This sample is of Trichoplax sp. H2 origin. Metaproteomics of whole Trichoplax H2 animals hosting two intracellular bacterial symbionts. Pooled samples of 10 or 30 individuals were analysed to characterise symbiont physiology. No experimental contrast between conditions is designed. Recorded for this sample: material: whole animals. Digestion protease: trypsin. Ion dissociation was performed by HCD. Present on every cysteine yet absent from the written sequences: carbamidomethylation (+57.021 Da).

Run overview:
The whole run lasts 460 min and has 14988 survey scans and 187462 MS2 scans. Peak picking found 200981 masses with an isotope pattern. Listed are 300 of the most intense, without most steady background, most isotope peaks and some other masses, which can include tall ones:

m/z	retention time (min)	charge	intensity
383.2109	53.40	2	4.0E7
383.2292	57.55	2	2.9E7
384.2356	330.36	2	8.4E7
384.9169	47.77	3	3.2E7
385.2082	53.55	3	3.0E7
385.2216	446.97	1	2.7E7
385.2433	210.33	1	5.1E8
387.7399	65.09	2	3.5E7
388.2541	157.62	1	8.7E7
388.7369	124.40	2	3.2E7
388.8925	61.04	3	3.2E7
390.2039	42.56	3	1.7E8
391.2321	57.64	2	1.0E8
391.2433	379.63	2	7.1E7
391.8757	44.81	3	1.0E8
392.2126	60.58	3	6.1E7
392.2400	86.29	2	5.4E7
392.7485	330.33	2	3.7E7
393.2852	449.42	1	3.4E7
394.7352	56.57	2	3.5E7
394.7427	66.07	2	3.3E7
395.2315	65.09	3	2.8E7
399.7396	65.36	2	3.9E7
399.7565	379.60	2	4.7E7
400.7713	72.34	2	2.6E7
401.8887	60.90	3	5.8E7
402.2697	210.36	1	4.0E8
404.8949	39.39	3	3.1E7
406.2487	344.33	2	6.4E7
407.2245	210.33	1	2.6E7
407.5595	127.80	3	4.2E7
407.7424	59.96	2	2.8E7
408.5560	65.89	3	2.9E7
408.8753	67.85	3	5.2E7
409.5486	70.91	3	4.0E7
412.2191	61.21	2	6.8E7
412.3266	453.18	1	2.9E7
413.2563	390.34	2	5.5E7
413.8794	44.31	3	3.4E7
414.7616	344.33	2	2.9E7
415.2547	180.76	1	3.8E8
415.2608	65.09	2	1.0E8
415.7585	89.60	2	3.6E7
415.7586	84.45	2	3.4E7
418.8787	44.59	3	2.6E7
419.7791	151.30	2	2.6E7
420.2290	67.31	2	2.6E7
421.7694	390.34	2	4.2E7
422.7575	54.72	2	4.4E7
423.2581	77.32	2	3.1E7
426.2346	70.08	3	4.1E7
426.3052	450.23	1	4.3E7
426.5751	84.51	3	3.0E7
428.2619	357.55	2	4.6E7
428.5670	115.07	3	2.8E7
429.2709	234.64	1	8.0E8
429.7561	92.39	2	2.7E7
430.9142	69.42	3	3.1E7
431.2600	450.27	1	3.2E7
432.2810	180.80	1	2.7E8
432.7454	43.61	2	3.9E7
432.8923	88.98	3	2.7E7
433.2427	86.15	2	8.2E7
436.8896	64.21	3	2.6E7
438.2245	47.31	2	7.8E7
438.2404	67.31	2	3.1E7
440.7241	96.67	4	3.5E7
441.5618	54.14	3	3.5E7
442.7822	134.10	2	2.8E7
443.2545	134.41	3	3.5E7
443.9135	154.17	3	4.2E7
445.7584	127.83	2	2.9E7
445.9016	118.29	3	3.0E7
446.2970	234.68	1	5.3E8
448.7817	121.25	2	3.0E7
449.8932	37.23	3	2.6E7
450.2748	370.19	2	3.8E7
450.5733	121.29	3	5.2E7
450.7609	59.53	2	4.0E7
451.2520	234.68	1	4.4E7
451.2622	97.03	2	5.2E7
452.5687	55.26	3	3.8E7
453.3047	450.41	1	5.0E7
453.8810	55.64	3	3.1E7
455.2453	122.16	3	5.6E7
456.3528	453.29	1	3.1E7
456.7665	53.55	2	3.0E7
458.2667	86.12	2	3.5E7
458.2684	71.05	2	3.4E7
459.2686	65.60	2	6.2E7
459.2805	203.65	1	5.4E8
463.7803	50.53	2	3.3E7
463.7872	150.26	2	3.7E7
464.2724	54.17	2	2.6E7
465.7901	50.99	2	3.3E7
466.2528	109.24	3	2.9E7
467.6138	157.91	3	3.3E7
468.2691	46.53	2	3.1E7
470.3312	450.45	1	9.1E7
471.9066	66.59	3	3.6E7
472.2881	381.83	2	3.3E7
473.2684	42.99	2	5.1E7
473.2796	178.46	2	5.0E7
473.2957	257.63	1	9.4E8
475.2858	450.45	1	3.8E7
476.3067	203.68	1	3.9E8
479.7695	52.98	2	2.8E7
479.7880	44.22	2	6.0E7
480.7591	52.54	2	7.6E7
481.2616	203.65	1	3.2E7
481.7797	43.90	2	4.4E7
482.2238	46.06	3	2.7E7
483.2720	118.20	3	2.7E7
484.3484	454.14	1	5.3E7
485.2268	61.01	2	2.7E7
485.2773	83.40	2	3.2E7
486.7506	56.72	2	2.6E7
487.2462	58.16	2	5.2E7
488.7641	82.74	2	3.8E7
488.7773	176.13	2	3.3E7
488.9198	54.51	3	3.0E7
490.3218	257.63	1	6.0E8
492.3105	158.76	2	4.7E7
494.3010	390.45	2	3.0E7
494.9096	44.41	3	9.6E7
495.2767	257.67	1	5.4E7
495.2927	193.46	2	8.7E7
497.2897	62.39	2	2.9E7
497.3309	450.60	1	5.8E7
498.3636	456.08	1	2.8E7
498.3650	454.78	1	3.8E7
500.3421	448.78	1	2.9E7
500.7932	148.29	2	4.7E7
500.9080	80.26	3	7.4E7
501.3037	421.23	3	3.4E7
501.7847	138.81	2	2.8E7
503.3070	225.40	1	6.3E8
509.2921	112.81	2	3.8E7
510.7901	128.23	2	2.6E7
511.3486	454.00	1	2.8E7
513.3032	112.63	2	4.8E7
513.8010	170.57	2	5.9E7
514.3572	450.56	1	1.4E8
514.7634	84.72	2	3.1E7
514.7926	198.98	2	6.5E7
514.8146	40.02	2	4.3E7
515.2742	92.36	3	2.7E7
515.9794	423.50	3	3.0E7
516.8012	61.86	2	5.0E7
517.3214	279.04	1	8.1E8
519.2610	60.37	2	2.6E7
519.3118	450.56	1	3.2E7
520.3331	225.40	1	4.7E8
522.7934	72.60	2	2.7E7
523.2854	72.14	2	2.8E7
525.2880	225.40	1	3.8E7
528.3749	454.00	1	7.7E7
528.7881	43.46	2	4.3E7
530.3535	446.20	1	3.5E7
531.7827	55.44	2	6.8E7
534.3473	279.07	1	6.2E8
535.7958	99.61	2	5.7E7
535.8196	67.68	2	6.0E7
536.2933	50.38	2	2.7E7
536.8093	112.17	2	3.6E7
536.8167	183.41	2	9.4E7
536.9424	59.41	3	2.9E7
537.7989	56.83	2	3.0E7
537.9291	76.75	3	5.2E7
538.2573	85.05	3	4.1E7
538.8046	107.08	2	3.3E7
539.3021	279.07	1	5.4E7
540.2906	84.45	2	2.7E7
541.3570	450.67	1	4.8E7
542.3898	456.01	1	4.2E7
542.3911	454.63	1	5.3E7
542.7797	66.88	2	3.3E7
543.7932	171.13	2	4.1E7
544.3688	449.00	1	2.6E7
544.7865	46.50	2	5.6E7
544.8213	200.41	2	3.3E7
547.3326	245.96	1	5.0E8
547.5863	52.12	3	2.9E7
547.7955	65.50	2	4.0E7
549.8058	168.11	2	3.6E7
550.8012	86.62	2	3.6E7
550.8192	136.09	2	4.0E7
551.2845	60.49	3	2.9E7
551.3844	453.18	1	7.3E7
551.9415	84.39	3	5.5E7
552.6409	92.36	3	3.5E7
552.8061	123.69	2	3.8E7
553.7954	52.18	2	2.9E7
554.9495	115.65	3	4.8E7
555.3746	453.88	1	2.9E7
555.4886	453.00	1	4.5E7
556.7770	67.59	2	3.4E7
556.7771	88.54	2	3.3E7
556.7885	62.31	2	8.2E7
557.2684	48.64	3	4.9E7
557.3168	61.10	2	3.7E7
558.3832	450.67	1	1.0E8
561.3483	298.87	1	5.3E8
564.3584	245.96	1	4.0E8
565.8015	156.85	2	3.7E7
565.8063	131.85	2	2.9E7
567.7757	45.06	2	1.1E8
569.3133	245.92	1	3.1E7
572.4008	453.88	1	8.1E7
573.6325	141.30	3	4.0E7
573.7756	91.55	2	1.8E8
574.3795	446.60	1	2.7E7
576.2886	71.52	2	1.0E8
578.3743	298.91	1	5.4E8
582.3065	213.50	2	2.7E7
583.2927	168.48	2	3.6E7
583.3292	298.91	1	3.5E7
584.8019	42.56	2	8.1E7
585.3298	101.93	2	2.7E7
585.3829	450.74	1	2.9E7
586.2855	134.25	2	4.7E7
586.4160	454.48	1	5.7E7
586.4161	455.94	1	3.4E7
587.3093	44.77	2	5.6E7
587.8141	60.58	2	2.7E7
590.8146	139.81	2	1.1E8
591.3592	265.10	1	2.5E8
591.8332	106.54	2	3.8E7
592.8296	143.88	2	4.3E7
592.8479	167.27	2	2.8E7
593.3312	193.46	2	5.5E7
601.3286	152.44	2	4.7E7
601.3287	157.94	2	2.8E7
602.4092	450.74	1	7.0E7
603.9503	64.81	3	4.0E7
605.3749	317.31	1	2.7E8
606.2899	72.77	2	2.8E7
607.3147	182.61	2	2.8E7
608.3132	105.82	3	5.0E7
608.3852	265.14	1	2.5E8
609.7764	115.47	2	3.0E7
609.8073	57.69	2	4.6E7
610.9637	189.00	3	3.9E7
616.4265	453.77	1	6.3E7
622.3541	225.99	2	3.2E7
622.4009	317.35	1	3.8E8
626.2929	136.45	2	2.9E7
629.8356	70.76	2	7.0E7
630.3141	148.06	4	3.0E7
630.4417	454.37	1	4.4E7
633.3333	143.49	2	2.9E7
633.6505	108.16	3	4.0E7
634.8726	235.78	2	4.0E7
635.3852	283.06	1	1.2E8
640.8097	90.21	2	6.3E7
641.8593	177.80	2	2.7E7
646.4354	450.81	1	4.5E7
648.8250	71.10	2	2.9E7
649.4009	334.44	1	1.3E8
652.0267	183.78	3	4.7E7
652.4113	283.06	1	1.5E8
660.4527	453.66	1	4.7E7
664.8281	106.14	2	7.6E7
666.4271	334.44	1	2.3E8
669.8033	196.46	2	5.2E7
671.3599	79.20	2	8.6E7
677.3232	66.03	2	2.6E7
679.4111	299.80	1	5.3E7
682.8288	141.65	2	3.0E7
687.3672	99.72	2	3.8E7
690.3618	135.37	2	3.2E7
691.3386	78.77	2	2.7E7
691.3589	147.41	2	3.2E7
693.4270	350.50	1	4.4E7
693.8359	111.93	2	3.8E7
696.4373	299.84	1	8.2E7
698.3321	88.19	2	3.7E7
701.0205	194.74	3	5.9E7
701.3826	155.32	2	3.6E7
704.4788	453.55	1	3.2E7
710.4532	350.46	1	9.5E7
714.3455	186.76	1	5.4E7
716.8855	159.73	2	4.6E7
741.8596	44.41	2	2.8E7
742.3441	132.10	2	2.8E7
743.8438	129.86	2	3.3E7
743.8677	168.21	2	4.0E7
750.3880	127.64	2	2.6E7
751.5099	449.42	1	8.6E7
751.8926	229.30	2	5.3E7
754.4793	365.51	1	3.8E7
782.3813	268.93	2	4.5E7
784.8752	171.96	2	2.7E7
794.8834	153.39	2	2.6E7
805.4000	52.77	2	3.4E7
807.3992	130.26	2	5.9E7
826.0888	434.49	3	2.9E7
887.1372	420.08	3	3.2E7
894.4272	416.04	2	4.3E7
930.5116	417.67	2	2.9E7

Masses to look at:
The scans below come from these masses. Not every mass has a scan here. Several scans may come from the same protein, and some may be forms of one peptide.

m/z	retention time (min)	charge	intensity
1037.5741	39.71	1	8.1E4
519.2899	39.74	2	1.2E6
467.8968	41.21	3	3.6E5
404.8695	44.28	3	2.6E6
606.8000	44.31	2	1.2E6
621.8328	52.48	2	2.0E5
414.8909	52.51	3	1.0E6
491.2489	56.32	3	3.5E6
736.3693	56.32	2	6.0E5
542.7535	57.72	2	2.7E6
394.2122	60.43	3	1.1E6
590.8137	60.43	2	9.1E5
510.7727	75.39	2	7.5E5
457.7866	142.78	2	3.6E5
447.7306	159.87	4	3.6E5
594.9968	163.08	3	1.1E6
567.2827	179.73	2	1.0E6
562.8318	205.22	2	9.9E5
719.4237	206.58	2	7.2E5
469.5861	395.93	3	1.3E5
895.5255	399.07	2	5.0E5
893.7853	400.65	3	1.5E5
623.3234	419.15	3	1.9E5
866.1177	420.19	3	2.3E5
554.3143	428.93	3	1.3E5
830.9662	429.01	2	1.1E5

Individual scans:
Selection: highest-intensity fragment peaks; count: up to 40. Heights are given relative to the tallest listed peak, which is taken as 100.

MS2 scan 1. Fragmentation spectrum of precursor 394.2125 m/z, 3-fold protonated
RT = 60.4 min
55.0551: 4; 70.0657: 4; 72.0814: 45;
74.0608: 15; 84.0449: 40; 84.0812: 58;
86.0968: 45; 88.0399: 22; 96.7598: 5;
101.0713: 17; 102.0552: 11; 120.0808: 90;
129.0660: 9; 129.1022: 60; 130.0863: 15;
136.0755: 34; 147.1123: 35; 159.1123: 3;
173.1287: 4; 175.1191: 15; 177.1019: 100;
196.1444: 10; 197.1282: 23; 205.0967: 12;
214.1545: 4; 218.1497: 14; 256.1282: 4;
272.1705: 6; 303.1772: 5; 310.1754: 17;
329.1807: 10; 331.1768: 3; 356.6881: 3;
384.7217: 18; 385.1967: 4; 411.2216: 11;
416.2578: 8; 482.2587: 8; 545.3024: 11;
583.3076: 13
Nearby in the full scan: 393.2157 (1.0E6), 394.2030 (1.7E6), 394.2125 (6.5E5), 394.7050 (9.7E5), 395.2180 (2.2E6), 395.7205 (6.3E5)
Annotated peaks: y1 (147.1123) | y1^2+ (74.0608) | y2 (218.1497) | y1-18 (129.1022) | y1-17 (130.0863) | y3-18 (329.1807) | Imm-V (72.0814) | Imm-E-18 (84.0449) | Imm-K-17 (84.0812) | Imm-L/I (86.0968) | Imm-D (88.0399) | Imm-Q (101.0713) | Imm-E (102.0552) | Imm-Y (136.0755)
Ranking:
#1 KLSVDQYEAK, 60%
From: Prefoldin subunit 5 (TRIADDRAFT_53868, B3RQD6, Trichoplax adhaerens), if the peptide is right

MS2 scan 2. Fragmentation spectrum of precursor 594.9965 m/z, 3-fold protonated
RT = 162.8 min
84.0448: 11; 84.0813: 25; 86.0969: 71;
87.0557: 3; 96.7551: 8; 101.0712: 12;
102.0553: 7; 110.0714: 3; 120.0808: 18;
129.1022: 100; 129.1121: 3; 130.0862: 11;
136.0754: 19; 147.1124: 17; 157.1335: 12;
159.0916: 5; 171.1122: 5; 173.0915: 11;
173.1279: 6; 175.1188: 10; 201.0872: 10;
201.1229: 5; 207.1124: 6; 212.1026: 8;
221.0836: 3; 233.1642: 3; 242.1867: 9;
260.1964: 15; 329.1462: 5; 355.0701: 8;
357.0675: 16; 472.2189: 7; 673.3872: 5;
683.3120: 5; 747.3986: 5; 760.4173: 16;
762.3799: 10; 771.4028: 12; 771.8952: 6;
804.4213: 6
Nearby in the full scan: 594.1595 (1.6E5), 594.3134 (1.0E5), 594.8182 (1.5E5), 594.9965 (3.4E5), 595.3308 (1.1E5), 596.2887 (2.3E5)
Annotated peaks: y1 (147.1124) | y2 (260.1964) | y6 (673.3872) | y7 (760.4173) | y14^2+ (771.4028) | b2 (242.1867) | y1-18 (129.1022) | y1-17 (130.0862) | internal PPYN (472.2189) | internal PPYNPN (683.3120) | Imm-Q-17 (84.0448) | Imm-K-17 (84.0813) | Imm-L/I (86.0969) | Imm-N (87.0557) | Imm-Q (101.0712) | Imm-Y (136.0754)
Ranking:
#1 IKPPYNPNVSGQLDLK, 90%
From: Non-specific serine/threonine protein kinase (TRIADDRAFT_27989, B3S191, Trichoplax adhaerens)

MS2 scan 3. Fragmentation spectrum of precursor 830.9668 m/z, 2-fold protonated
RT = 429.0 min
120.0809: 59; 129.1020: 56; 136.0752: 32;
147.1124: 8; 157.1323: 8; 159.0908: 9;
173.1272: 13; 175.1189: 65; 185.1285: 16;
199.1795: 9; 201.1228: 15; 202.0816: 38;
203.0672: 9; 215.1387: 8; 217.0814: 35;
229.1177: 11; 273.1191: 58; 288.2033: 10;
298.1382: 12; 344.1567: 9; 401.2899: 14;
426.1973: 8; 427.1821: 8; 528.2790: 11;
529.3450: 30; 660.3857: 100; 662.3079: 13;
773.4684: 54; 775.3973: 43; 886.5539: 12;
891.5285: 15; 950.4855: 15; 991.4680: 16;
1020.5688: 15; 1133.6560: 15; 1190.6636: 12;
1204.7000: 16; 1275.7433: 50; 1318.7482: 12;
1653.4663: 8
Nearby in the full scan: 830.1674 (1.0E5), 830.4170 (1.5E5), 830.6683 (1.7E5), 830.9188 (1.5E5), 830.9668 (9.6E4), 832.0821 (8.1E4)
Annotated peaks: y1 (175.1189) | y2 (288.2033) | y7 (891.5285) | y8 (1020.5688) | y9 (1133.6560) | y10 (1204.7000) | y11 (1275.7433) | b2 (202.0816) | b3 (273.1191) | b6 (528.2790) | internal AI-28 (157.1323) | internal AI (185.1285) | internal TL (215.1387) | Imm-F (120.0809)
Ranking:
#1 SNAIAAIETLIEFIR, 99%
From: Translation initiation factor eIF2B subunit alpha (TRIADDRAFT_20160, B3RK01, Trichoplax adhaerens)
Probably mixed in: KAFDEAISELDSLSEDSYKDSTLIMQLLR, 4+, precursor 830.17. Ions: y3 (401.2899) | y4 (529.3450) | y5 (660.3857) | y6 (773.4684) | b7 (775.3973) | y7 (886.5539) | b9 (991.4680)

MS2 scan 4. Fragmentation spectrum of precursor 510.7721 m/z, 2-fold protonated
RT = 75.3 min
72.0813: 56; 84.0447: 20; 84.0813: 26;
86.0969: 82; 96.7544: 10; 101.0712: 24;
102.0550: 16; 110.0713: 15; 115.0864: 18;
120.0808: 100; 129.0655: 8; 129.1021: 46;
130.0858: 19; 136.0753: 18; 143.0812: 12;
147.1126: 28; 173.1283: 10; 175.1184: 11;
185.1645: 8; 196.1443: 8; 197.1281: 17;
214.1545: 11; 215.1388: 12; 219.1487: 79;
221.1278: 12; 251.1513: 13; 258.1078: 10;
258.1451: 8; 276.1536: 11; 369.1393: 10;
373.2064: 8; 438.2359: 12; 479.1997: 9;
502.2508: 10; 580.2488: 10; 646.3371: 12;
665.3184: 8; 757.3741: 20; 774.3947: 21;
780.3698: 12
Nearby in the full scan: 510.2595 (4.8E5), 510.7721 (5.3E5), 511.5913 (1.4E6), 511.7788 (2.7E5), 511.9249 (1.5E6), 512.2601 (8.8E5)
Annotated peaks: y1 (147.1126) | y2 (276.1536) | y5 (646.3371) | y6 (774.3947) | y1-18 (129.1021) | y1-17 (130.0858) | y2-18 (258.1451) | y6-17 (757.3741) | a2 (219.1487) | parent-17^2+ (502.2508) | internal QE (258.1078) | Imm-V (72.0813) | Imm-E-18 (84.0447) | Imm-K-17 (84.0813) | Imm-L/I (86.0969) | Imm-Q (101.0712) | Imm-E (102.0550) | Imm-F (120.0808)
Ranking:
#1 FVQEQLEK, 99%
From: Prefoldin subunit 5 (TRIADDRAFT_53868, B3RQD6, Trichoplax adhaerens)

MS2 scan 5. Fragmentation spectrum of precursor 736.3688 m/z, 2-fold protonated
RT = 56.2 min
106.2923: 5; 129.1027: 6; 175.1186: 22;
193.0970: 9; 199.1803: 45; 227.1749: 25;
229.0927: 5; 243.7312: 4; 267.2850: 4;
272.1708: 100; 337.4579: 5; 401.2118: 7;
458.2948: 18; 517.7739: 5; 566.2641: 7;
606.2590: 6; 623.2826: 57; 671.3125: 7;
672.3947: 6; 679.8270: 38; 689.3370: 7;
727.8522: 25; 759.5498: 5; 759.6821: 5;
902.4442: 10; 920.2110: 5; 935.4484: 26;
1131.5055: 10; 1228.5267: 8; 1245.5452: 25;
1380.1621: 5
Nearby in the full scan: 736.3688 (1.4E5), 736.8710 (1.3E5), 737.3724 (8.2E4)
Annotated peaks: y1 (175.1186) | y2 (272.1708) | y3 (401.2118) | y5 (689.3370) | y7 (902.4442) | y9 (1131.5055) | y9^2+ (566.2641) | y10 (1245.5452) | y10^2+ (623.2826) | y11^2+ (679.8270) | b2 (227.1749) | y10-17 (1228.5267) | y11-17^2+ (671.3125) | a2 (199.1803) | parent-17^2+ (727.8522) | internal NN (229.0927)
Ranking:
#1 ILNNDNVCKEPR, 99%
From: Non-specific serine/threonine protein kinase (TRIADDRAFT_27989, B3S191, Trichoplax adhaerens)

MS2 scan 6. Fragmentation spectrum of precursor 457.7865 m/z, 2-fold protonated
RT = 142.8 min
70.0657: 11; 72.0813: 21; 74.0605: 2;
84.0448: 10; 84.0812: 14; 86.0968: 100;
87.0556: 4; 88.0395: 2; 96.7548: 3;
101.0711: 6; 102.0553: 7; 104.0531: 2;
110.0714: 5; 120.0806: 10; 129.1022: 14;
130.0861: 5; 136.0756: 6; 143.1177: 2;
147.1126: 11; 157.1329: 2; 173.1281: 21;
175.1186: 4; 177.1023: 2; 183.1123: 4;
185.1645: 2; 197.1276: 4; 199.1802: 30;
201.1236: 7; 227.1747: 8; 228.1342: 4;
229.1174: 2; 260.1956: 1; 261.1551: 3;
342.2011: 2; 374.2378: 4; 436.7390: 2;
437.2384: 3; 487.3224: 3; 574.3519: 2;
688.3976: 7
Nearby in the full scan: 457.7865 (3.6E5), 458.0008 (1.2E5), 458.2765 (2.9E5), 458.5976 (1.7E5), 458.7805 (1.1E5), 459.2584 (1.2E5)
Annotated peaks: y1 (147.1126) | y2 (260.1956) | y3 (374.2378) | y4 (487.3224) | y5 (574.3519) | y6 (688.3976) | b2 (227.1747) | y1-18 (129.1022) | y1-17 (130.0861) | a2 (199.1802) | internal SL-28 (173.1281) | internal SL-18 (183.1123) | internal SL (201.1236) | internal LN (228.1342) | Imm-K-17 (84.0812) | Imm-L/I (86.0968) | Imm-N (87.0556)
Ranking:
#1 LLNSLNLK, 99%
From: Disease resistance R13L4/SHOC-2-like LRR domain-containing protein (TRIADDRAFT_51723, B3RKQ5, Trichoplax adhaerens)

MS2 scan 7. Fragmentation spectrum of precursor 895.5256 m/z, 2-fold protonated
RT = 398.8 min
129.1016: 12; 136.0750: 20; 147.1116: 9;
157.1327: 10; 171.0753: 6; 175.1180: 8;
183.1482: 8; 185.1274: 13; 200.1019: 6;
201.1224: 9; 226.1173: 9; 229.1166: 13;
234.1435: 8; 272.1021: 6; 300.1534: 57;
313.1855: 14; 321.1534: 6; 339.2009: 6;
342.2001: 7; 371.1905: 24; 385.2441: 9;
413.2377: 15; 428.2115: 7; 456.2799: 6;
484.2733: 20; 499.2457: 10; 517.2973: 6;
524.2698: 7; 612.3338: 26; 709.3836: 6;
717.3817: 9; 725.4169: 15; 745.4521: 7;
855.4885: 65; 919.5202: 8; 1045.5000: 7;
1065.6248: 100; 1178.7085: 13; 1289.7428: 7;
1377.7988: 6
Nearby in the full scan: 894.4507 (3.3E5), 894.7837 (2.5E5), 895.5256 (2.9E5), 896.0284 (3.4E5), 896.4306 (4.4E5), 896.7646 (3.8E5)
Annotated peaks: y1 (147.1116) | y4 (517.2973) | y7 (855.4885) | y9 (1065.6248) | y10 (1178.7085) | y12 (1377.7988) | b2 (185.1274) | b3 (300.1534) | b4 (413.2377) | b5 (484.2733) | b6 (612.3338) | b7 (725.4169) | y1-18 (129.1016) | y11-17 (1289.7428) | a2 (157.1327) | a4 (385.2441) | a5 (456.2799) | internal AQ (200.1019) | internal ID-28 (201.1224) | internal PQ (226.1173) | internal ID (229.1166) | internal LAQ (313.1855) | internal QLP (339.2009) | internal IDL (342.2001) | internal QLE (371.1905) | internal DLAQ (428.2115) | internal QLEQ (499.2457) | internal PQLEQL (709.3836)
Ranking:
#1 AIDLAQLPIPQLEQLK, 99%
From: Prefoldin subunit 5 (TRIADDRAFT_53868, B3RQD6, Trichoplax adhaerens)

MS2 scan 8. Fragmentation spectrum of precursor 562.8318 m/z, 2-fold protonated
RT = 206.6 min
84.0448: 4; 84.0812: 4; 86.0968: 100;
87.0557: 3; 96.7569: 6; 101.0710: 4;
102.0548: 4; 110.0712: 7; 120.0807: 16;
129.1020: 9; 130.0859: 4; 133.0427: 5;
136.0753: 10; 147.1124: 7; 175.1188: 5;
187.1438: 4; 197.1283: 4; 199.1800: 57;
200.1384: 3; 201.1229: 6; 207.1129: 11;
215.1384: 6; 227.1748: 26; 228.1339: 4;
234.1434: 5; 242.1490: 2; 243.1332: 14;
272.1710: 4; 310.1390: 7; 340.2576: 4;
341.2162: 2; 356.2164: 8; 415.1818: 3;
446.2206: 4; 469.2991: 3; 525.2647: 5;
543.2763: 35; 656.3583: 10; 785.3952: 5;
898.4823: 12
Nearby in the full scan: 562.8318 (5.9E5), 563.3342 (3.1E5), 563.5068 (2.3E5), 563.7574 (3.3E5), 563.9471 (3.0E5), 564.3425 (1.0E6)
Annotated peaks: y1 (147.1124) | y2 (234.1434) | y4 (446.2206) | y5 (543.2763) | y6 (656.3583) | y7 (785.3952) | y8 (898.4823) | b2 (227.1748) | b3 (340.2576) | b4 (469.2991) | y1-18 (129.1020) | y1-17 (130.0859) | y5-18 (525.2647) | a2 (199.1800) | internal LE-28 (215.1384) | internal LE (243.1332) | internal PPD (310.1390) | internal ILE (356.2164) | Imm-E-18 (84.0448) | Imm-K-17 (84.0812) | Imm-L/I (86.0968) | Imm-E (102.0548)
Ranking:
#1 LILELPPDSK, 99%
From: Isochorismatase-like domain-containing protein (TRIADDRAFT_52383, B3RI82, Trichoplax adhaerens)

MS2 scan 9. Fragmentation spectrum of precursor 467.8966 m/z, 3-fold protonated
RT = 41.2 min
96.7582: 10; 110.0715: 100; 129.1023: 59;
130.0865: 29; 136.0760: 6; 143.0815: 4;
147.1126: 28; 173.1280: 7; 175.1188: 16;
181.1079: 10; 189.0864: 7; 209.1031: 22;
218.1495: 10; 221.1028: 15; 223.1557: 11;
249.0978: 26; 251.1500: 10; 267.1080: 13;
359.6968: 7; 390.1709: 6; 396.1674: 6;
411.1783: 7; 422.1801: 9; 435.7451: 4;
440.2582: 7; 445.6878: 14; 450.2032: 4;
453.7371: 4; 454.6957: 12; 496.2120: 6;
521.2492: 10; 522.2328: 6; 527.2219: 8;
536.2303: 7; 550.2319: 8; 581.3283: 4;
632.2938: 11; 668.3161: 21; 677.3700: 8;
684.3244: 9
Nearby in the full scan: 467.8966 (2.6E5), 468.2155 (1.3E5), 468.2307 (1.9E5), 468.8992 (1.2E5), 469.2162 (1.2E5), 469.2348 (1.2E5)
Annotated peaks: y1 (147.1126) | y2 (218.1495) | y5 (581.3283) | y6^2+ (359.6968) | y8^2+ (453.7371) | b2 (209.1031) | b5 (496.2120) | b8^2+ (411.1783) | b9^2+ (454.6957) | b10^2+ (536.2303) | y1-18 (129.1023) | y1-17 (130.0865) | b9-18^2+ (445.6878) | b10-18^2+ (527.2219) | a2 (181.1079) | internal AA (143.0815) | internal TS (189.0864) | Imm-H (110.0715) | Imm-Y (136.0760)
Ranking:
#1 HAATDTSHSYLAK, 99%
From: Calponin-homology (CH) domain-containing protein (TRIADDRAFT_56444, B3RY57, Trichoplax adhaerens)

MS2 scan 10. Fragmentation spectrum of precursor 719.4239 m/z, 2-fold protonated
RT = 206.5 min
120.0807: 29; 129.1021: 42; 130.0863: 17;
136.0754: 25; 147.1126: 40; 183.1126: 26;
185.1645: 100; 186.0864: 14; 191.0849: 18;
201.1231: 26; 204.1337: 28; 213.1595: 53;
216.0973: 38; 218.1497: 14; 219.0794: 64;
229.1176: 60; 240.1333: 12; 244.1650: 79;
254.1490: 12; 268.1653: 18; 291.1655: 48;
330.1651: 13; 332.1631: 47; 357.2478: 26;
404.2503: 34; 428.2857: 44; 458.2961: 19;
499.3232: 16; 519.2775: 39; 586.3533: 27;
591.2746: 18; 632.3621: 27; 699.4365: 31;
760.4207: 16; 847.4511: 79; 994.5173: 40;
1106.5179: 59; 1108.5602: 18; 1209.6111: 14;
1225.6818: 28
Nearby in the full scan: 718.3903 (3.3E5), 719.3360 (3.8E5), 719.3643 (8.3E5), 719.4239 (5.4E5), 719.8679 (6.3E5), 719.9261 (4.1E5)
Annotated peaks: y1 (147.1126) | y2 (244.1650) | y3 (357.2478) | y5 (586.3533) | y6 (699.4365) | y11 (1225.6818) | b2 (213.1595) | y1-18 (129.1021) | y1-17 (130.0863) | a2 (185.1645)
Ranking:
#1 LVANNNLLTQLPK, 99%
From: Disease resistance R13L4/SHOC-2-like LRR domain-containing protein (TRIADDRAFT_51723, B3RKQ5, Trichoplax adhaerens)
Probably mixed in: LDTNFSQIDLSGK, 2+, precursor 719.37. Ions: y2 (204.1337) | b2 (229.1176) | y3 (291.1655) | b3 (330.1651) | y4 (404.2503) | y5 (519.2775) | b5 (591.2746) | y6 (632.3621) | y7 (760.4207) | y8 (847.4511) | y9 (994.5173) | y10 (1108.5602) | y11 (1209.6111)

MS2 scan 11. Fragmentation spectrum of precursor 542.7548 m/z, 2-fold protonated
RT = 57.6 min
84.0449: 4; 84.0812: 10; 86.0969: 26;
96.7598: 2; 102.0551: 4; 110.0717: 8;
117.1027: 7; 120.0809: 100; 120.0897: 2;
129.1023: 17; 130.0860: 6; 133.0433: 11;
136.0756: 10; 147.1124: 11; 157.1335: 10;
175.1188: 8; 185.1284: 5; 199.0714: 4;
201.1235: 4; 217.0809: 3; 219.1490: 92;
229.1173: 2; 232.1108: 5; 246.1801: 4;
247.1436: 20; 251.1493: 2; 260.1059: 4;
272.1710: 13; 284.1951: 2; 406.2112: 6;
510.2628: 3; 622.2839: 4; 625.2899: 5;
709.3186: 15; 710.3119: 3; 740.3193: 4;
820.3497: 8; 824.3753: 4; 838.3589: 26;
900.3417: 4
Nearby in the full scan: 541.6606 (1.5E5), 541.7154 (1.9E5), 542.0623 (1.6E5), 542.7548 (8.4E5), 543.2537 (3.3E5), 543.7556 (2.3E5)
Annotated peaks: y1 (147.1124) | y2 (246.1801) | y3 (406.2112) | y5 (622.2839) | y6 (709.3186) | y7 (838.3589) | b2 (247.1436) | y1-18 (129.1023) | y1-17 (130.0860) | y7-18 (820.3497) | a2 (219.1490) | internal ES-18 (199.0714) | internal VE-28 (201.1235) | internal ES (217.0809) | internal VE (229.1173) | internal CV-28 (232.1108) | internal CV (260.1059) | Imm-E-18 (84.0449) | Imm-K-17 (84.0812) | Imm-E (102.0551) | Imm-F (120.0809) | Imm-C(cam) (133.0433)
Ranking:
#1 FVESSECVK, 99%
From: Prefoldin subunit 5 (TRIADDRAFT_53868, B3RQD6, Trichoplax adhaerens)

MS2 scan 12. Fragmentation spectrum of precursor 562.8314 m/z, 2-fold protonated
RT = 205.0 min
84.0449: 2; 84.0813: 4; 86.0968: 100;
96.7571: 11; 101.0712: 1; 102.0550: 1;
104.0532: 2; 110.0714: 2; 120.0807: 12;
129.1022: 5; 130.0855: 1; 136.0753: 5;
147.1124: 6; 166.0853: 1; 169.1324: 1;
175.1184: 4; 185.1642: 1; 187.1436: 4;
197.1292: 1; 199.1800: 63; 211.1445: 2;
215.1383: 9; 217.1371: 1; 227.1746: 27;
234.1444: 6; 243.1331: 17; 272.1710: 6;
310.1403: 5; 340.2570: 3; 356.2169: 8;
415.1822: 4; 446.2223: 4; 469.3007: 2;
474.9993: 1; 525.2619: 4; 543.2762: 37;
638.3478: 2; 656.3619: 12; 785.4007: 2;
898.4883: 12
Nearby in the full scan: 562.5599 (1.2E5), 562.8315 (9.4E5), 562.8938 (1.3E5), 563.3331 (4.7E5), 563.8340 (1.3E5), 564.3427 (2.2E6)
Same precursor as scan 8, but 2 min earlier. The peaks in common include that scan's b4, y1, y2, y4, y5, y6, y7 and y8.
Annotated peaks: y1 (147.1124) | y2 (234.1444) | y4 (446.2223) | y5 (543.2762) | y6 (656.3619) | y7 (785.4007) | y8 (898.4883) | b2 (227.1746) | b3 (340.2570) | b4 (469.3007) | y1-18 (129.1022) | y1-17 (130.0855) | y5-18 (525.2619) | y6-18 (638.3478) | a2 (199.1800) | internal LP (211.1445) | internal LE-28 (215.1383) | internal LE (243.1331) | internal PPD (310.1403) | internal ILE (356.2169) | Imm-E-18 (84.0449) | Imm-K-17 (84.0813) | Imm-L/I (86.0968) | Imm-E (102.0550)
Ranking:
#1 LILELPPDSK, 99%
From: Isochorismatase-like domain-containing protein (TRIADDRAFT_52383, B3RI82, Trichoplax adhaerens)

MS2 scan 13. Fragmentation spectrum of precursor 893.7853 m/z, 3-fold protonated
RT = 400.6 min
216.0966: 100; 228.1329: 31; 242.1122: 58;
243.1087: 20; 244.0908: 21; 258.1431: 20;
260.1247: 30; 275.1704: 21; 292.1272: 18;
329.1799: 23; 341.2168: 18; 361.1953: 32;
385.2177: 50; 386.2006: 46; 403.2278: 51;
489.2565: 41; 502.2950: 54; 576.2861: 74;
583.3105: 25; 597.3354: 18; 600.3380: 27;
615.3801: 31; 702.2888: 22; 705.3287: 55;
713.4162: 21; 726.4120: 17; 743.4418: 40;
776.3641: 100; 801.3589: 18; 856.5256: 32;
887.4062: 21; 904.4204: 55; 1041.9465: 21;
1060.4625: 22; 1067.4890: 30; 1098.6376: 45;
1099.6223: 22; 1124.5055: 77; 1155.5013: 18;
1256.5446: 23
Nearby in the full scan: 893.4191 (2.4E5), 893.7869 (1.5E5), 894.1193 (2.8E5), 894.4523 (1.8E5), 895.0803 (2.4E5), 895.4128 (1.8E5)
Annotated peaks: y2 (275.1704) | y3 (403.2278) | y4 (502.2950) | y5 (615.3801) | y6 (743.4418) | y7 (856.5256) | y9 (1098.6376) | b2 (216.0966) | b3 (329.1799) | b6 (702.2888) | b7 (801.3589) | b9 (1060.4625) | y2-17 (258.1431) | y3-18 (385.2177) | y3-17 (386.2006) | y6-17 (726.4120) | internal QLV (341.2168)
Ranking:
#1 SQLDEEVQMFTSSVNQLQLVQQK, 99%
From: Prefoldin subunit 5 (TRIADDRAFT_53868, B3RQD6, Trichoplax adhaerens)

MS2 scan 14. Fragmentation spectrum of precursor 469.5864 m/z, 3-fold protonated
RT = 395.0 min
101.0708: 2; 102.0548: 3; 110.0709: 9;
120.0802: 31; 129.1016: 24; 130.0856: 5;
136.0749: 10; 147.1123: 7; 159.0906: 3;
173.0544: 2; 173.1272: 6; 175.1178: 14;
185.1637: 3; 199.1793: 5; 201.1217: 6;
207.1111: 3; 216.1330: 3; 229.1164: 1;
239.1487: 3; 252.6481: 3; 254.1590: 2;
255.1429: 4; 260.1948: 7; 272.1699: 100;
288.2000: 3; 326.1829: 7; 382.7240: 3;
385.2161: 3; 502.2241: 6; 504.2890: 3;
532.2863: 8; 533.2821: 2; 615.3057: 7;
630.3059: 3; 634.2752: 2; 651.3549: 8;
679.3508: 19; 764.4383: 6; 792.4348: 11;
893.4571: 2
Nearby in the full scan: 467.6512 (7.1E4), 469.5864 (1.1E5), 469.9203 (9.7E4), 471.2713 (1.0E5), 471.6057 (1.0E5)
Annotated peaks: y1 (175.1178) | y2 (272.1699) | y4 (502.2241) | y5 (615.3057) | b3 (385.2161) | b4 (532.2863) | b5 (679.3508) | b6 (792.4348) | y2-18 (254.1590) | y2-17 (255.1429) | b2-17 (239.1487) | b2-17^2+ (120.0802) | a4 (504.2890) | a5 (651.3549) | a6 (764.4383) | internal LD-28 (201.1217) | internal LD (229.1164) | Imm-E (102.0548)
Ranking:
#1 VREFFLLDDPR, 99%
From: Non-specific serine/threonine protein kinase (TRIADDRAFT_27989, B3S191, Trichoplax adhaerens)

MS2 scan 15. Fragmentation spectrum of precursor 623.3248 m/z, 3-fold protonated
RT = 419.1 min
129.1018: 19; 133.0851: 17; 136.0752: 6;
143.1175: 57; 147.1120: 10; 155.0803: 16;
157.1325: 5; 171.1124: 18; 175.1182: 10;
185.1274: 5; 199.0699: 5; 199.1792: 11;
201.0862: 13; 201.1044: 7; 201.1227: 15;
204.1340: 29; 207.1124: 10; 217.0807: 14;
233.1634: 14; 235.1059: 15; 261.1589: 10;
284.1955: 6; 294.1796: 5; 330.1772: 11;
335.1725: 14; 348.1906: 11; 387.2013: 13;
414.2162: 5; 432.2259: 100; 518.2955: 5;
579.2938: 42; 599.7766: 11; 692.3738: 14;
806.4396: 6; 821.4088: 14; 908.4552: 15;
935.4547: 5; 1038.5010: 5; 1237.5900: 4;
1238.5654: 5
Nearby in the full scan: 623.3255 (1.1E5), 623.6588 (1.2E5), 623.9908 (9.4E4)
Annotated peaks: y1 (147.1120) | y2 (204.1340) | y3 (335.1725) | y4 (432.2259) | y5 (579.2938) | y6 (692.3738) | y7 (821.4088) | y8 (908.4552) | b2 (171.1124) | b3 (284.1955) | b5 (518.2955) | y1-18 (129.1018) | y4-18 (414.2162) | a2 (143.1175) | internal IA-28 (157.1325) | internal IA (185.1274) | internal ES-18 (199.0699) | internal AE (201.0862) | internal IS (201.1227) | internal SF-28 (207.1124) | internal ES (217.0807) | internal FI-28 (233.1634) | internal SF (235.1059) | internal FI (261.1589) | internal ISF-18 (330.1772) | internal ISF (348.1906)
Ranking:
#1 GIISFIAEESEIFPMGK, 99%
From: Calponin-homology (CH) domain-containing protein (TRIADDRAFT_56444, B3RY57, Trichoplax adhaerens)

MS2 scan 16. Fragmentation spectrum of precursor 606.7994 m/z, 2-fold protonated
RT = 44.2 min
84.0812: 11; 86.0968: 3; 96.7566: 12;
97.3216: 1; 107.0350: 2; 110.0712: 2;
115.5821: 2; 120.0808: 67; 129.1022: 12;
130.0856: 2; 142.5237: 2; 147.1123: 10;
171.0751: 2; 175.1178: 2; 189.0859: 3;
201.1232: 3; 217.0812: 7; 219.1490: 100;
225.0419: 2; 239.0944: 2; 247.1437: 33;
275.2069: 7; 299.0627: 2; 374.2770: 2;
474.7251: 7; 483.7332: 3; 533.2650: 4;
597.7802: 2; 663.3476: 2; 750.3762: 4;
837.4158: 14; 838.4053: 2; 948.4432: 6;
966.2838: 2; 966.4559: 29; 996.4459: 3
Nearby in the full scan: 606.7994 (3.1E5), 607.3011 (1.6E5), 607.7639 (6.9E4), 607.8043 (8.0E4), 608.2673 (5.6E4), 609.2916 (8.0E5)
Against scan 11, this peptide measures about 128.09 Da heavier. Recurring here: scan 11's b2 and y1. Shifted by that mass: that scan's y2 to 374.2770 (y3 here), y5 to 750.3762 (y6 here), y6 to 837.4158 (y7 here), y7 to 966.4559 (y8 here).
Annotated peaks: y1 (147.1123) | y2 (275.2069) | y3 (374.2770) | y5 (663.3476) | y6 (750.3762) | y7 (837.4158) | y8 (966.4559) | y8^2+ (483.7332) | y9^2+ (533.2650) | b2 (247.1437) | y1-18 (129.1022) | y1-17 (130.0856) | y8-18 (948.4432) | y8-18^2+ (474.7251) | a2 (219.1490) | internal ES-28 (189.0859) | internal ES (217.0812) | Imm-K-17 (84.0812) | Imm-F (120.0808)
Ranking:
#1 FVESSECVKK, 99%
From: Prefoldin subunit 5 (TRIADDRAFT_53868, B3RQD6, Trichoplax adhaerens)

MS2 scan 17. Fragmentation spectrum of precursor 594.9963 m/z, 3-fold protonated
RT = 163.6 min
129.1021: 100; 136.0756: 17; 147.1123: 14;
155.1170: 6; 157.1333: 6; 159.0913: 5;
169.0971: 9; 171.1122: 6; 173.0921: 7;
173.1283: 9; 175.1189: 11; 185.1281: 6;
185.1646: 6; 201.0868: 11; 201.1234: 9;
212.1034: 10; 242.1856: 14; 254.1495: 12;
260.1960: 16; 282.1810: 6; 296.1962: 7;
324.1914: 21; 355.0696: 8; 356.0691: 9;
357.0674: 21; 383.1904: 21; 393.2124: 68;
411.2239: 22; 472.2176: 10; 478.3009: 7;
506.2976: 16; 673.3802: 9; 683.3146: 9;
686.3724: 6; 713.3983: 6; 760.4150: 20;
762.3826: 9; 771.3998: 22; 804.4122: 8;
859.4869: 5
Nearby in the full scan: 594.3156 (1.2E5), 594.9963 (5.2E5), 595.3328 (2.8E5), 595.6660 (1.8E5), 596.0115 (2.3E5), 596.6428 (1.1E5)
Same precursor as scan 2. Recurring here: that scan's b2, y1, y2, y6, y7 and y14^2+.
Annotated peaks: y1 (147.1123) | y2 (260.1960) | y6 (673.3802) | y7 (760.4150) | y8 (859.4869) | y14^2+ (771.3998) | b2 (242.1856) | b6 (713.3983) | y1-18 (129.1021) | internal PPYN (472.2176) | internal PPYNPN (683.3146) | Imm-Y (136.0756)
Ranking:
#1 IKPPYNPNVSGQLDLK, 90%
From: Non-specific serine/threonine protein kinase (TRIADDRAFT_27989, B3S191, Trichoplax adhaerens)

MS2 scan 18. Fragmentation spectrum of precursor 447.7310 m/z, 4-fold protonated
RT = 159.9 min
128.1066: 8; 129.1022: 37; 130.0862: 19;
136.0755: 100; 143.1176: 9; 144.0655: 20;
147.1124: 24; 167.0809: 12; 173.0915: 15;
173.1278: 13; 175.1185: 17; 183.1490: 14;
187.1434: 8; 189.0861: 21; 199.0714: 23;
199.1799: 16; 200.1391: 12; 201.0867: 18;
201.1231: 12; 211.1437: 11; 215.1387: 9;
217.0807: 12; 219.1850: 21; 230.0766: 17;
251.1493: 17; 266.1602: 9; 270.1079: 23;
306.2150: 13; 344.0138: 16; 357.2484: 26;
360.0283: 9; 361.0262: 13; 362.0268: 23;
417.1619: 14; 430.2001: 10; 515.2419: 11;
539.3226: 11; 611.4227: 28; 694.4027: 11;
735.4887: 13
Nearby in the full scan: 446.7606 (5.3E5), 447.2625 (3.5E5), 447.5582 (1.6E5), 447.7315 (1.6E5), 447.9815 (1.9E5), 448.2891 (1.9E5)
Annotated peaks: y1 (147.1124) | y3 (357.2484) | y6 (735.4887) | y9^2+ (539.3226) | b2 (217.0807) | b4 (417.1619) | y1-18 (129.1022) | y1-17 (130.0862) | b2-18 (199.0714) | b3-18 (270.1079) | a2 (189.0861) | internal TA (173.0915) | internal PL-28 (183.1490) | internal AE (201.0867) | internal PL (211.1437) | internal DN (230.0766) | internal LH (251.1493) | internal HK (266.1602) | Imm-Y (136.0755)
Ranking:
#1 DTAEMYDNILHKPLK, 90%
From: Non-specific serine/threonine protein kinase (TRIADDRAFT_27989, B3S191, Trichoplax adhaerens)

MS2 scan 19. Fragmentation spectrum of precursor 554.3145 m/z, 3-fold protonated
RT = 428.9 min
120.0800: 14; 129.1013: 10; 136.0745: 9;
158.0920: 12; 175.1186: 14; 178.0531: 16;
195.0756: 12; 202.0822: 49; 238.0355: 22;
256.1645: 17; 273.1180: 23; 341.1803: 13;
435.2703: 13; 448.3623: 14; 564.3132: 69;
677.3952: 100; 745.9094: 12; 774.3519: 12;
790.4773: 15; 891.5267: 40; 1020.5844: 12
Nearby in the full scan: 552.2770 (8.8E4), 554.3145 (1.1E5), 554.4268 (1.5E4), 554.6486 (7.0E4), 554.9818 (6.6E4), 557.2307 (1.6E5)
Same neutral mass as scan 3, at another charge and at about the same time. Recurring here: that scan's b2, b3, y1 and y7.
Annotated peaks: y1 (175.1186) | y3 (435.2703) | y4 (564.3132) | y5 (677.3952) | y6 (790.4773) | y7 (891.5267) | b2 (202.0822) | b3 (273.1180) | y1-17 (158.0920) | internal AIA (256.1645) | Imm-F (120.0800)
Ranking:
#1 SNAIAAIETLIEFIR, 99%
From: Translation initiation factor eIF2B subunit alpha (TRIADDRAFT_20160, B3RK01, Trichoplax adhaerens)

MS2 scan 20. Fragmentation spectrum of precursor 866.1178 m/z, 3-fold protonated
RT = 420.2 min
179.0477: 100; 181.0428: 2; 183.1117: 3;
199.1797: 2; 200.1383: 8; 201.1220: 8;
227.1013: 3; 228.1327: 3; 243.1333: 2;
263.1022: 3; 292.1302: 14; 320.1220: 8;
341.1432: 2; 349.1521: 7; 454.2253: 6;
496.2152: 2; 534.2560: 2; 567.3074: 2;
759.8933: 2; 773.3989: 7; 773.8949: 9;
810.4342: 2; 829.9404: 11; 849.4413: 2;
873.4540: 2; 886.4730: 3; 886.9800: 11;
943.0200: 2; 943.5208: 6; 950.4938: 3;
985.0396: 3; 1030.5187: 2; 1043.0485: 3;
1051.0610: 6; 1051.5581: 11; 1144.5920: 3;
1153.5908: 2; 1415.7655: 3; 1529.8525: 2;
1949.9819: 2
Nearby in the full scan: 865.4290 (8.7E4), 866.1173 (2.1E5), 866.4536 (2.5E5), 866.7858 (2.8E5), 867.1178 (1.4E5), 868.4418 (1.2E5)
Annotated peaks: y1 (179.0477) | y2 (292.1302) | y3 (349.1521) | y4 (496.2152) | y9 (1051.5581) | y17^2+ (950.4938) | b7 (810.4342) | b14^2+ (773.3989) | b15^2+ (829.9404) | b16^2+ (886.4730) | b17^2+ (943.0200) | b19^2+ (1051.0610) | b10-18^2+ (567.3074) | b18-17^2+ (985.0396) | b21-17^2+ (1144.5920) | a2 (201.1220) | internal NI-28 (200.1383) | internal PE (227.1013) | internal NI (228.1327) | internal DF (263.1022) | internal DFG (320.1220) | internal PEN (341.1432) | internal PENI (454.2253) | b14^2+ isotope (773.8949)
Ranking:
#1 DLKPENILLDAEGHIILTDFGLC, 90%
From: Non-specific serine/threonine protein kinase (TRIADDRAFT_27989, B3S191, Trichoplax adhaerens)

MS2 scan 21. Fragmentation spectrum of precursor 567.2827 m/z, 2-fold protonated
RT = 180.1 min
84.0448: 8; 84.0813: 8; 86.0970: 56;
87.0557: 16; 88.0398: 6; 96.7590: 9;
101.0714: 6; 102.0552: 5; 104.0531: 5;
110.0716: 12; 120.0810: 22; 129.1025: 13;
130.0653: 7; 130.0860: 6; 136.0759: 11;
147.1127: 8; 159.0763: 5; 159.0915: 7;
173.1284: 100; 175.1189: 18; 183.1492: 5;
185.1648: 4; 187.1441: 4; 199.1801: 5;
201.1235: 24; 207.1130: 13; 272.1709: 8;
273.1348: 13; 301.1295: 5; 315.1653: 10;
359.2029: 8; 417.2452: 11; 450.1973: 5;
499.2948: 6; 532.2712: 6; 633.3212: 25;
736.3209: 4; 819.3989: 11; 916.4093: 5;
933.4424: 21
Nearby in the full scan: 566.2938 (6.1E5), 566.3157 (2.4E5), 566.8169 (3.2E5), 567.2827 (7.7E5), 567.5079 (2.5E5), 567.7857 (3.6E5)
Annotated peaks: y1 (175.1189) | y3 (417.2452) | y4 (532.2712) | y5 (633.3212) | y6 (819.3989) | y7 (933.4424) | b2 (201.1235) | b3 (315.1653) | y7-17 (916.4093) | a2 (173.1284) | internal NW-28 (273.1348) | internal NW (301.1295) | Imm-E-18 (84.0448) | Imm-L/I (86.0970) | Imm-N (87.0557) | Imm-D (88.0398) | Imm-E (102.0552) | Imm-W (159.0915)
Ranking:
#1 SINWTDLER, 99%
From: Non-specific serine/threonine protein kinase (TRIADDRAFT_27989, B3S191, Trichoplax adhaerens)

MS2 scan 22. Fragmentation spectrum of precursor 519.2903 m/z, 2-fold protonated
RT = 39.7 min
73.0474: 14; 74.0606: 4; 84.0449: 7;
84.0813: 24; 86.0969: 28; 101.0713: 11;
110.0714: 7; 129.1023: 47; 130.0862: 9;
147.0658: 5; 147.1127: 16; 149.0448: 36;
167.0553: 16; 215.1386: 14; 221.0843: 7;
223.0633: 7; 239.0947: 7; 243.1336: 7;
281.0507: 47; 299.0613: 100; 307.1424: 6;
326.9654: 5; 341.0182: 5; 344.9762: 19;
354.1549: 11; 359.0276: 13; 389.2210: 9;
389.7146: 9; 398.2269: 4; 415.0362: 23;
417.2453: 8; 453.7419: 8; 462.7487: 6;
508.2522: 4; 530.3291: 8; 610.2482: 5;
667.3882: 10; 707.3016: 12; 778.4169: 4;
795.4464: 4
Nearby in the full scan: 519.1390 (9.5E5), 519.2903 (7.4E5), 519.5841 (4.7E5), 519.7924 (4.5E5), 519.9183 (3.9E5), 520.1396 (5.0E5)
Annotated peaks: y1 (147.1127) | y4 (417.2453) | y5 (530.3291) | y6 (667.3882) | y7 (795.4464) | y7^2+ (398.2269) | y8^2+ (462.7487) | b2 (243.1336) | b4 (508.2522) | y1-18 (129.1023) | y1-17 (130.0862) | y7-17 (778.4169) | y7-17^2+ (389.7146) | y8-18^2+ (453.7419) | a2 (215.1386) | Imm-E-18 (84.0449) | Imm-K-17 (84.0813) | Imm-L/I (86.0969) | Imm-Q (101.0713) | Imm-H (110.0714)
Ranking:
#1 IEQHLAAQK, 99%
From: Prefoldin subunit 5 (TRIADDRAFT_53868, B3RQD6, Trichoplax adhaerens)

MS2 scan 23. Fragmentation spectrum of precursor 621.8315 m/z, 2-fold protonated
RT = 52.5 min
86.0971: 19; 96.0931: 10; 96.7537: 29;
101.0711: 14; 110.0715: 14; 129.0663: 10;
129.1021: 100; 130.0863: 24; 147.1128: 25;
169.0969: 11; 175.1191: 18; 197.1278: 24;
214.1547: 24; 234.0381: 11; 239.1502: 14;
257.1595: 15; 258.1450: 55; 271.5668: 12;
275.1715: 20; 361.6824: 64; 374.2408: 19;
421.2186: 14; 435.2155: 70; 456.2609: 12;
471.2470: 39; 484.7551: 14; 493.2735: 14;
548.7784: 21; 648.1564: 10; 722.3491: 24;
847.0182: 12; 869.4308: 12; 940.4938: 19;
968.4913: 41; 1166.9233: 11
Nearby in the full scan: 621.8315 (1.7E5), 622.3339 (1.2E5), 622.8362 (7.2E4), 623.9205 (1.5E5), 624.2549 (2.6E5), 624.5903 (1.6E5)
Annotated peaks: y1 (147.1128) | y2 (275.1715) | y3 (374.2408) | b4 (456.2609) | b6 (722.3491) | b6^2+ (361.6824) | b7 (869.4308) | b7^2+ (435.2155) | b8 (968.4913) | b8^2+ (484.7551) | b9^2+ (548.7784) | y1-18 (129.1021) | y1-17 (130.0863) | y2-18 (257.1595) | y2-17 (258.1450) | y8-17 (940.4938) | Imm-L/I (86.0971) | Imm-Q (101.0711) | Imm-H (110.0715)
Ranking:
#1 REGLHEFVQK, 99%
From: Non-specific serine/threonine protein kinase (TRIADDRAFT_27989, B3S191, Trichoplax adhaerens)

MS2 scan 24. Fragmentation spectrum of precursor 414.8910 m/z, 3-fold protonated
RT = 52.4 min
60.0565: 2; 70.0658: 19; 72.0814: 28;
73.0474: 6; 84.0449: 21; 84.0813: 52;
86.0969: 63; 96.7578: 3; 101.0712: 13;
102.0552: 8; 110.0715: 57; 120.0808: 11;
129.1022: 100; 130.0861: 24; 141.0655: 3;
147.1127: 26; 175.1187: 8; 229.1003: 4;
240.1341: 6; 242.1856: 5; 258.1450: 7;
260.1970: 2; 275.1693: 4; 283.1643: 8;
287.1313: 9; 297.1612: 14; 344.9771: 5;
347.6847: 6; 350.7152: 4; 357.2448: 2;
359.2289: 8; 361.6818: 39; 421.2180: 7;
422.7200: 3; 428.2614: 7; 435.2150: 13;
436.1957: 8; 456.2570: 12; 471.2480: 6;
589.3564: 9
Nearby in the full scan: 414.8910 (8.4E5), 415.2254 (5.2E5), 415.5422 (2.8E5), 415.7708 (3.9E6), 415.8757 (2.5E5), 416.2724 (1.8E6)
The same neutral mass as scan 23, at another charge and at about the same time. Shared peaks include that scan's b4, b6^2+, b7^2+, y1 and y2.
Annotated peaks: y1 (147.1127) | y2 (275.1693) | b4 (456.2570) | b5^2+ (297.1612) | b6^2+ (361.6818) | b7^2+ (435.2150) | y1-18 (129.1022) | y1-17 (130.0861) | y2-17 (258.1450) | a4 (428.2614) | Imm-V (72.0814) | Imm-E-18 (84.0449) | Imm-K-17 (84.0813) | Imm-L/I (86.0969) | Imm-Q (101.0712) | Imm-E (102.0552) | Imm-H (110.0715) | Imm-F (120.0808)
Ranking:
#1 REGLHEFVQK, 99%
From: Non-specific serine/threonine protein kinase (TRIADDRAFT_27989, B3S191, Trichoplax adhaerens)

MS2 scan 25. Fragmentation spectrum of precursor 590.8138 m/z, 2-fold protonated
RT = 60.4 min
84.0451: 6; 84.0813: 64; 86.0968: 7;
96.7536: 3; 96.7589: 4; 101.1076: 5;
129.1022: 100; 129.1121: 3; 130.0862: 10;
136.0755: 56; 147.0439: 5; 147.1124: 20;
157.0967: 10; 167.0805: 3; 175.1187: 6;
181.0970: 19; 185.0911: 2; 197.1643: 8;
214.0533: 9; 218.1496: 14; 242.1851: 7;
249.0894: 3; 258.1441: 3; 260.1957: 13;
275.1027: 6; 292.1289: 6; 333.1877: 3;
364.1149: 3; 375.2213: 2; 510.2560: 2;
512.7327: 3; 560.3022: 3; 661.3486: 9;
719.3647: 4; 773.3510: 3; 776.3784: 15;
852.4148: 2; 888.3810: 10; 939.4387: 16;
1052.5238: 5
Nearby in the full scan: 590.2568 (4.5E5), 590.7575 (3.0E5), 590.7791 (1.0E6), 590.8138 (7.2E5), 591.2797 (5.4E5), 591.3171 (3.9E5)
Annotated peaks: y1 (147.1124) | y2 (218.1496) | y4 (510.2560) | y7 (852.4148) | y8 (939.4387) | y9 (1052.5238) | b2 (242.1851) | y1-18 (129.1022) | y1-17 (130.0862) | a1 (101.1076) | Imm-E-18 (84.0451) | Imm-K-17 (84.0813) | Imm-L/I (86.0968) | Imm-Y (136.0755)
Ranking:
#1 KLSVDQYEAK, 99%
From: Prefoldin subunit 5 (TRIADDRAFT_53868, B3RQD6, Trichoplax adhaerens)
Probably mixed in: GVTM[Oxidation]DTGGADLK, 2+, precursor 590.78. Ions: b2 (157.0967) | b3 (258.1441) | y2 (260.1957) | y3 (375.2213) | y6 (560.3022) | y7 (661.3486) | y8 (776.3784)

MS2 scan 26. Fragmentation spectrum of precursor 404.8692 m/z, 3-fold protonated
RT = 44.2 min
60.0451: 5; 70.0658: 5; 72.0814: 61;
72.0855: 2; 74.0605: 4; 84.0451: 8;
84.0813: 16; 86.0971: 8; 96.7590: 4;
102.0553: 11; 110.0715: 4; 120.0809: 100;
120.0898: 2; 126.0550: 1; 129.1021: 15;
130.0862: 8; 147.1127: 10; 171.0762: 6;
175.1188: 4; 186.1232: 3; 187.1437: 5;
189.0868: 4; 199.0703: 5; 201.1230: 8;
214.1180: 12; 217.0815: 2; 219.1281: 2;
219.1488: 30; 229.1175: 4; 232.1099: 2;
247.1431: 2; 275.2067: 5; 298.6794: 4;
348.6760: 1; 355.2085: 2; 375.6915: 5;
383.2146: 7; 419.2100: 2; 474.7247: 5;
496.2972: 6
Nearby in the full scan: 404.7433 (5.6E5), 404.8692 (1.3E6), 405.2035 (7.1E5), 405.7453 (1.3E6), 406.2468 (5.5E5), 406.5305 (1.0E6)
The same neutral mass as scan 16, at another charge and at about the same time. Recurring here: scan 16's b2, y1 and y2.
Annotated peaks: y1 (147.1127) | y1^2+ (74.0605) | y2 (275.2067) | y6^2+ (375.6915) | y7^2+ (419.2100) | b2 (247.1431) | y1-18 (129.1021) | y1-17 (130.0862) | y8-18^2+ (474.7247) | a2 (219.1488) | internal ES-28 (189.0868) | internal ES-18 (199.0703) | internal VE-28 (201.1230) | internal ES (217.0815) | internal VE (229.1175) | Imm-S (60.0451) | Imm-V (72.0814) | Imm-E-18 (84.0451) | Imm-K-17 (84.0813) | Imm-E (102.0553) | Imm-F (120.0809)
Ranking:
#1 FVESSECVKK, 99%
From: Prefoldin subunit 5 (TRIADDRAFT_53868, B3RQD6, Trichoplax adhaerens)

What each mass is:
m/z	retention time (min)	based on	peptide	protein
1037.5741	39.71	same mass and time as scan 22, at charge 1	IEQHLAAQK	Prefoldin subunit 5 (B3RQD6)
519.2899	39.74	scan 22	IEQHLAAQK	Prefoldin subunit 5 (B3RQD6)
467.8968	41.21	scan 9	HAATDTSHSYLAK	Calponin-homology (CH) domain-containing protein (B3RY57)
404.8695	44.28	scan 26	FVESSECVKK	Prefoldin subunit 5 (B3RQD6)
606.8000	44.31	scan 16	FVESSECVKK	Prefoldin subunit 5 (B3RQD6)
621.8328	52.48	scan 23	REGLHEFVQK	Non-specific serine/threonine protein kinase (B3S191)
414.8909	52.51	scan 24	REGLHEFVQK	Non-specific serine/threonine protein kinase (B3S191)
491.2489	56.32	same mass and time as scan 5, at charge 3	ILNNDNVCKEPR	Non-specific serine/threonine protein kinase (B3S191)
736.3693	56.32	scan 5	ILNNDNVCKEPR	Non-specific serine/threonine protein kinase (B3S191)
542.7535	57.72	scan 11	FVESSECVK	Prefoldin subunit 5 (B3RQD6)
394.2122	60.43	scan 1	KLSVDQYEAK (uncertain)	Prefoldin subunit 5 (B3RQD6), if the peptide is right
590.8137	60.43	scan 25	KLSVDQYEAK	Prefoldin subunit 5 (B3RQD6)
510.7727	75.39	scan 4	FVQEQLEK	Prefoldin subunit 5 (B3RQD6)
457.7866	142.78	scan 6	LLNSLNLK	Disease resistance R13L4/SHOC-2-like LRR domain-containing protein (B3RKQ5)
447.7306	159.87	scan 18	DTAEMYDNILHKPLK	Non-specific serine/threonine protein kinase (B3S191)
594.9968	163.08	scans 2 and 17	IKPPYNPNVSGQLDLK	Non-specific serine/threonine protein kinase (B3S191)
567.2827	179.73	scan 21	SINWTDLER	Non-specific serine/threonine protein kinase (B3S191)
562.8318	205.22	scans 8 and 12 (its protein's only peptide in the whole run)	LILELPPDSK	Isochorismatase-like domain-containing protein (B3RI82) (rests on one peptide)
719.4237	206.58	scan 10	LVANNNLLTQLPK	Disease resistance R13L4/SHOC-2-like LRR domain-containing protein (B3RKQ5)
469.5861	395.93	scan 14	VREFFLLDDPR	Non-specific serine/threonine protein kinase (B3S191)
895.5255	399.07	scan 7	AIDLAQLPIPQLEQLK	Prefoldin subunit 5 (B3RQD6)
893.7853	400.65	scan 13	SQLDEEVQMFTSSVNQLQLVQQK	Prefoldin subunit 5 (B3RQD6)
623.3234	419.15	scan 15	GIISFIAEESEIFPMGK	Calponin-homology (CH) domain-containing protein (B3RY57)
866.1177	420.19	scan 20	DLKPENILLDAEGHIILTDFGLC	Non-specific serine/threonine protein kinase (B3S191)
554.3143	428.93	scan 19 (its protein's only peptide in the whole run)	SNAIAAIETLIEFIR	Translation initiation factor eIF2B subunit alpha (B3RK01) (rests on one peptide)
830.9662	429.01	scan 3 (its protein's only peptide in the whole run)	SNAIAAIETLIEFIR	Translation initiation factor eIF2B subunit alpha (B3RK01) (rests on one peptide)

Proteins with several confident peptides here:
- Scans 2, 5, 14, 17, 18, 20, 21, 23 and 24: 7 peptides of Non-specific serine/threonine protein kinase (TRIADDRAFT_27989, B3S191, Trichoplax adhaerens). These scans cover residues 59-91, 258-280, 337-351, 394-402 and 405-420 of its 472 residues.
- Scans 4, 7, 11, 13, 16, 22, 25 and 26: 7 peptides of Prefoldin subunit 5 (TRIADDRAFT_53868, B3RQD6, Trichoplax adhaerens). These scans cover residues 8-65, 114-121 and 144-152 of its 157 residues. Scan 1 may belong here too.
- Scans 6 and 10: 2 peptides of Disease resistance R13L4/SHOC-2-like LRR domain-containing protein (TRIADDRAFT_51723, B3RKQ5, Trichoplax adhaerens). These scans cover residues 203-210 and 300-312 of its 424 residues.
- Scans 9 and 15: 2 peptides of Calponin-homology (CH) domain-containing protein (TRIADDRAFT_56444, B3RY57, Trichoplax adhaerens). These scans cover residues 1455-1467 and 2369-2385 of its 3073 residues.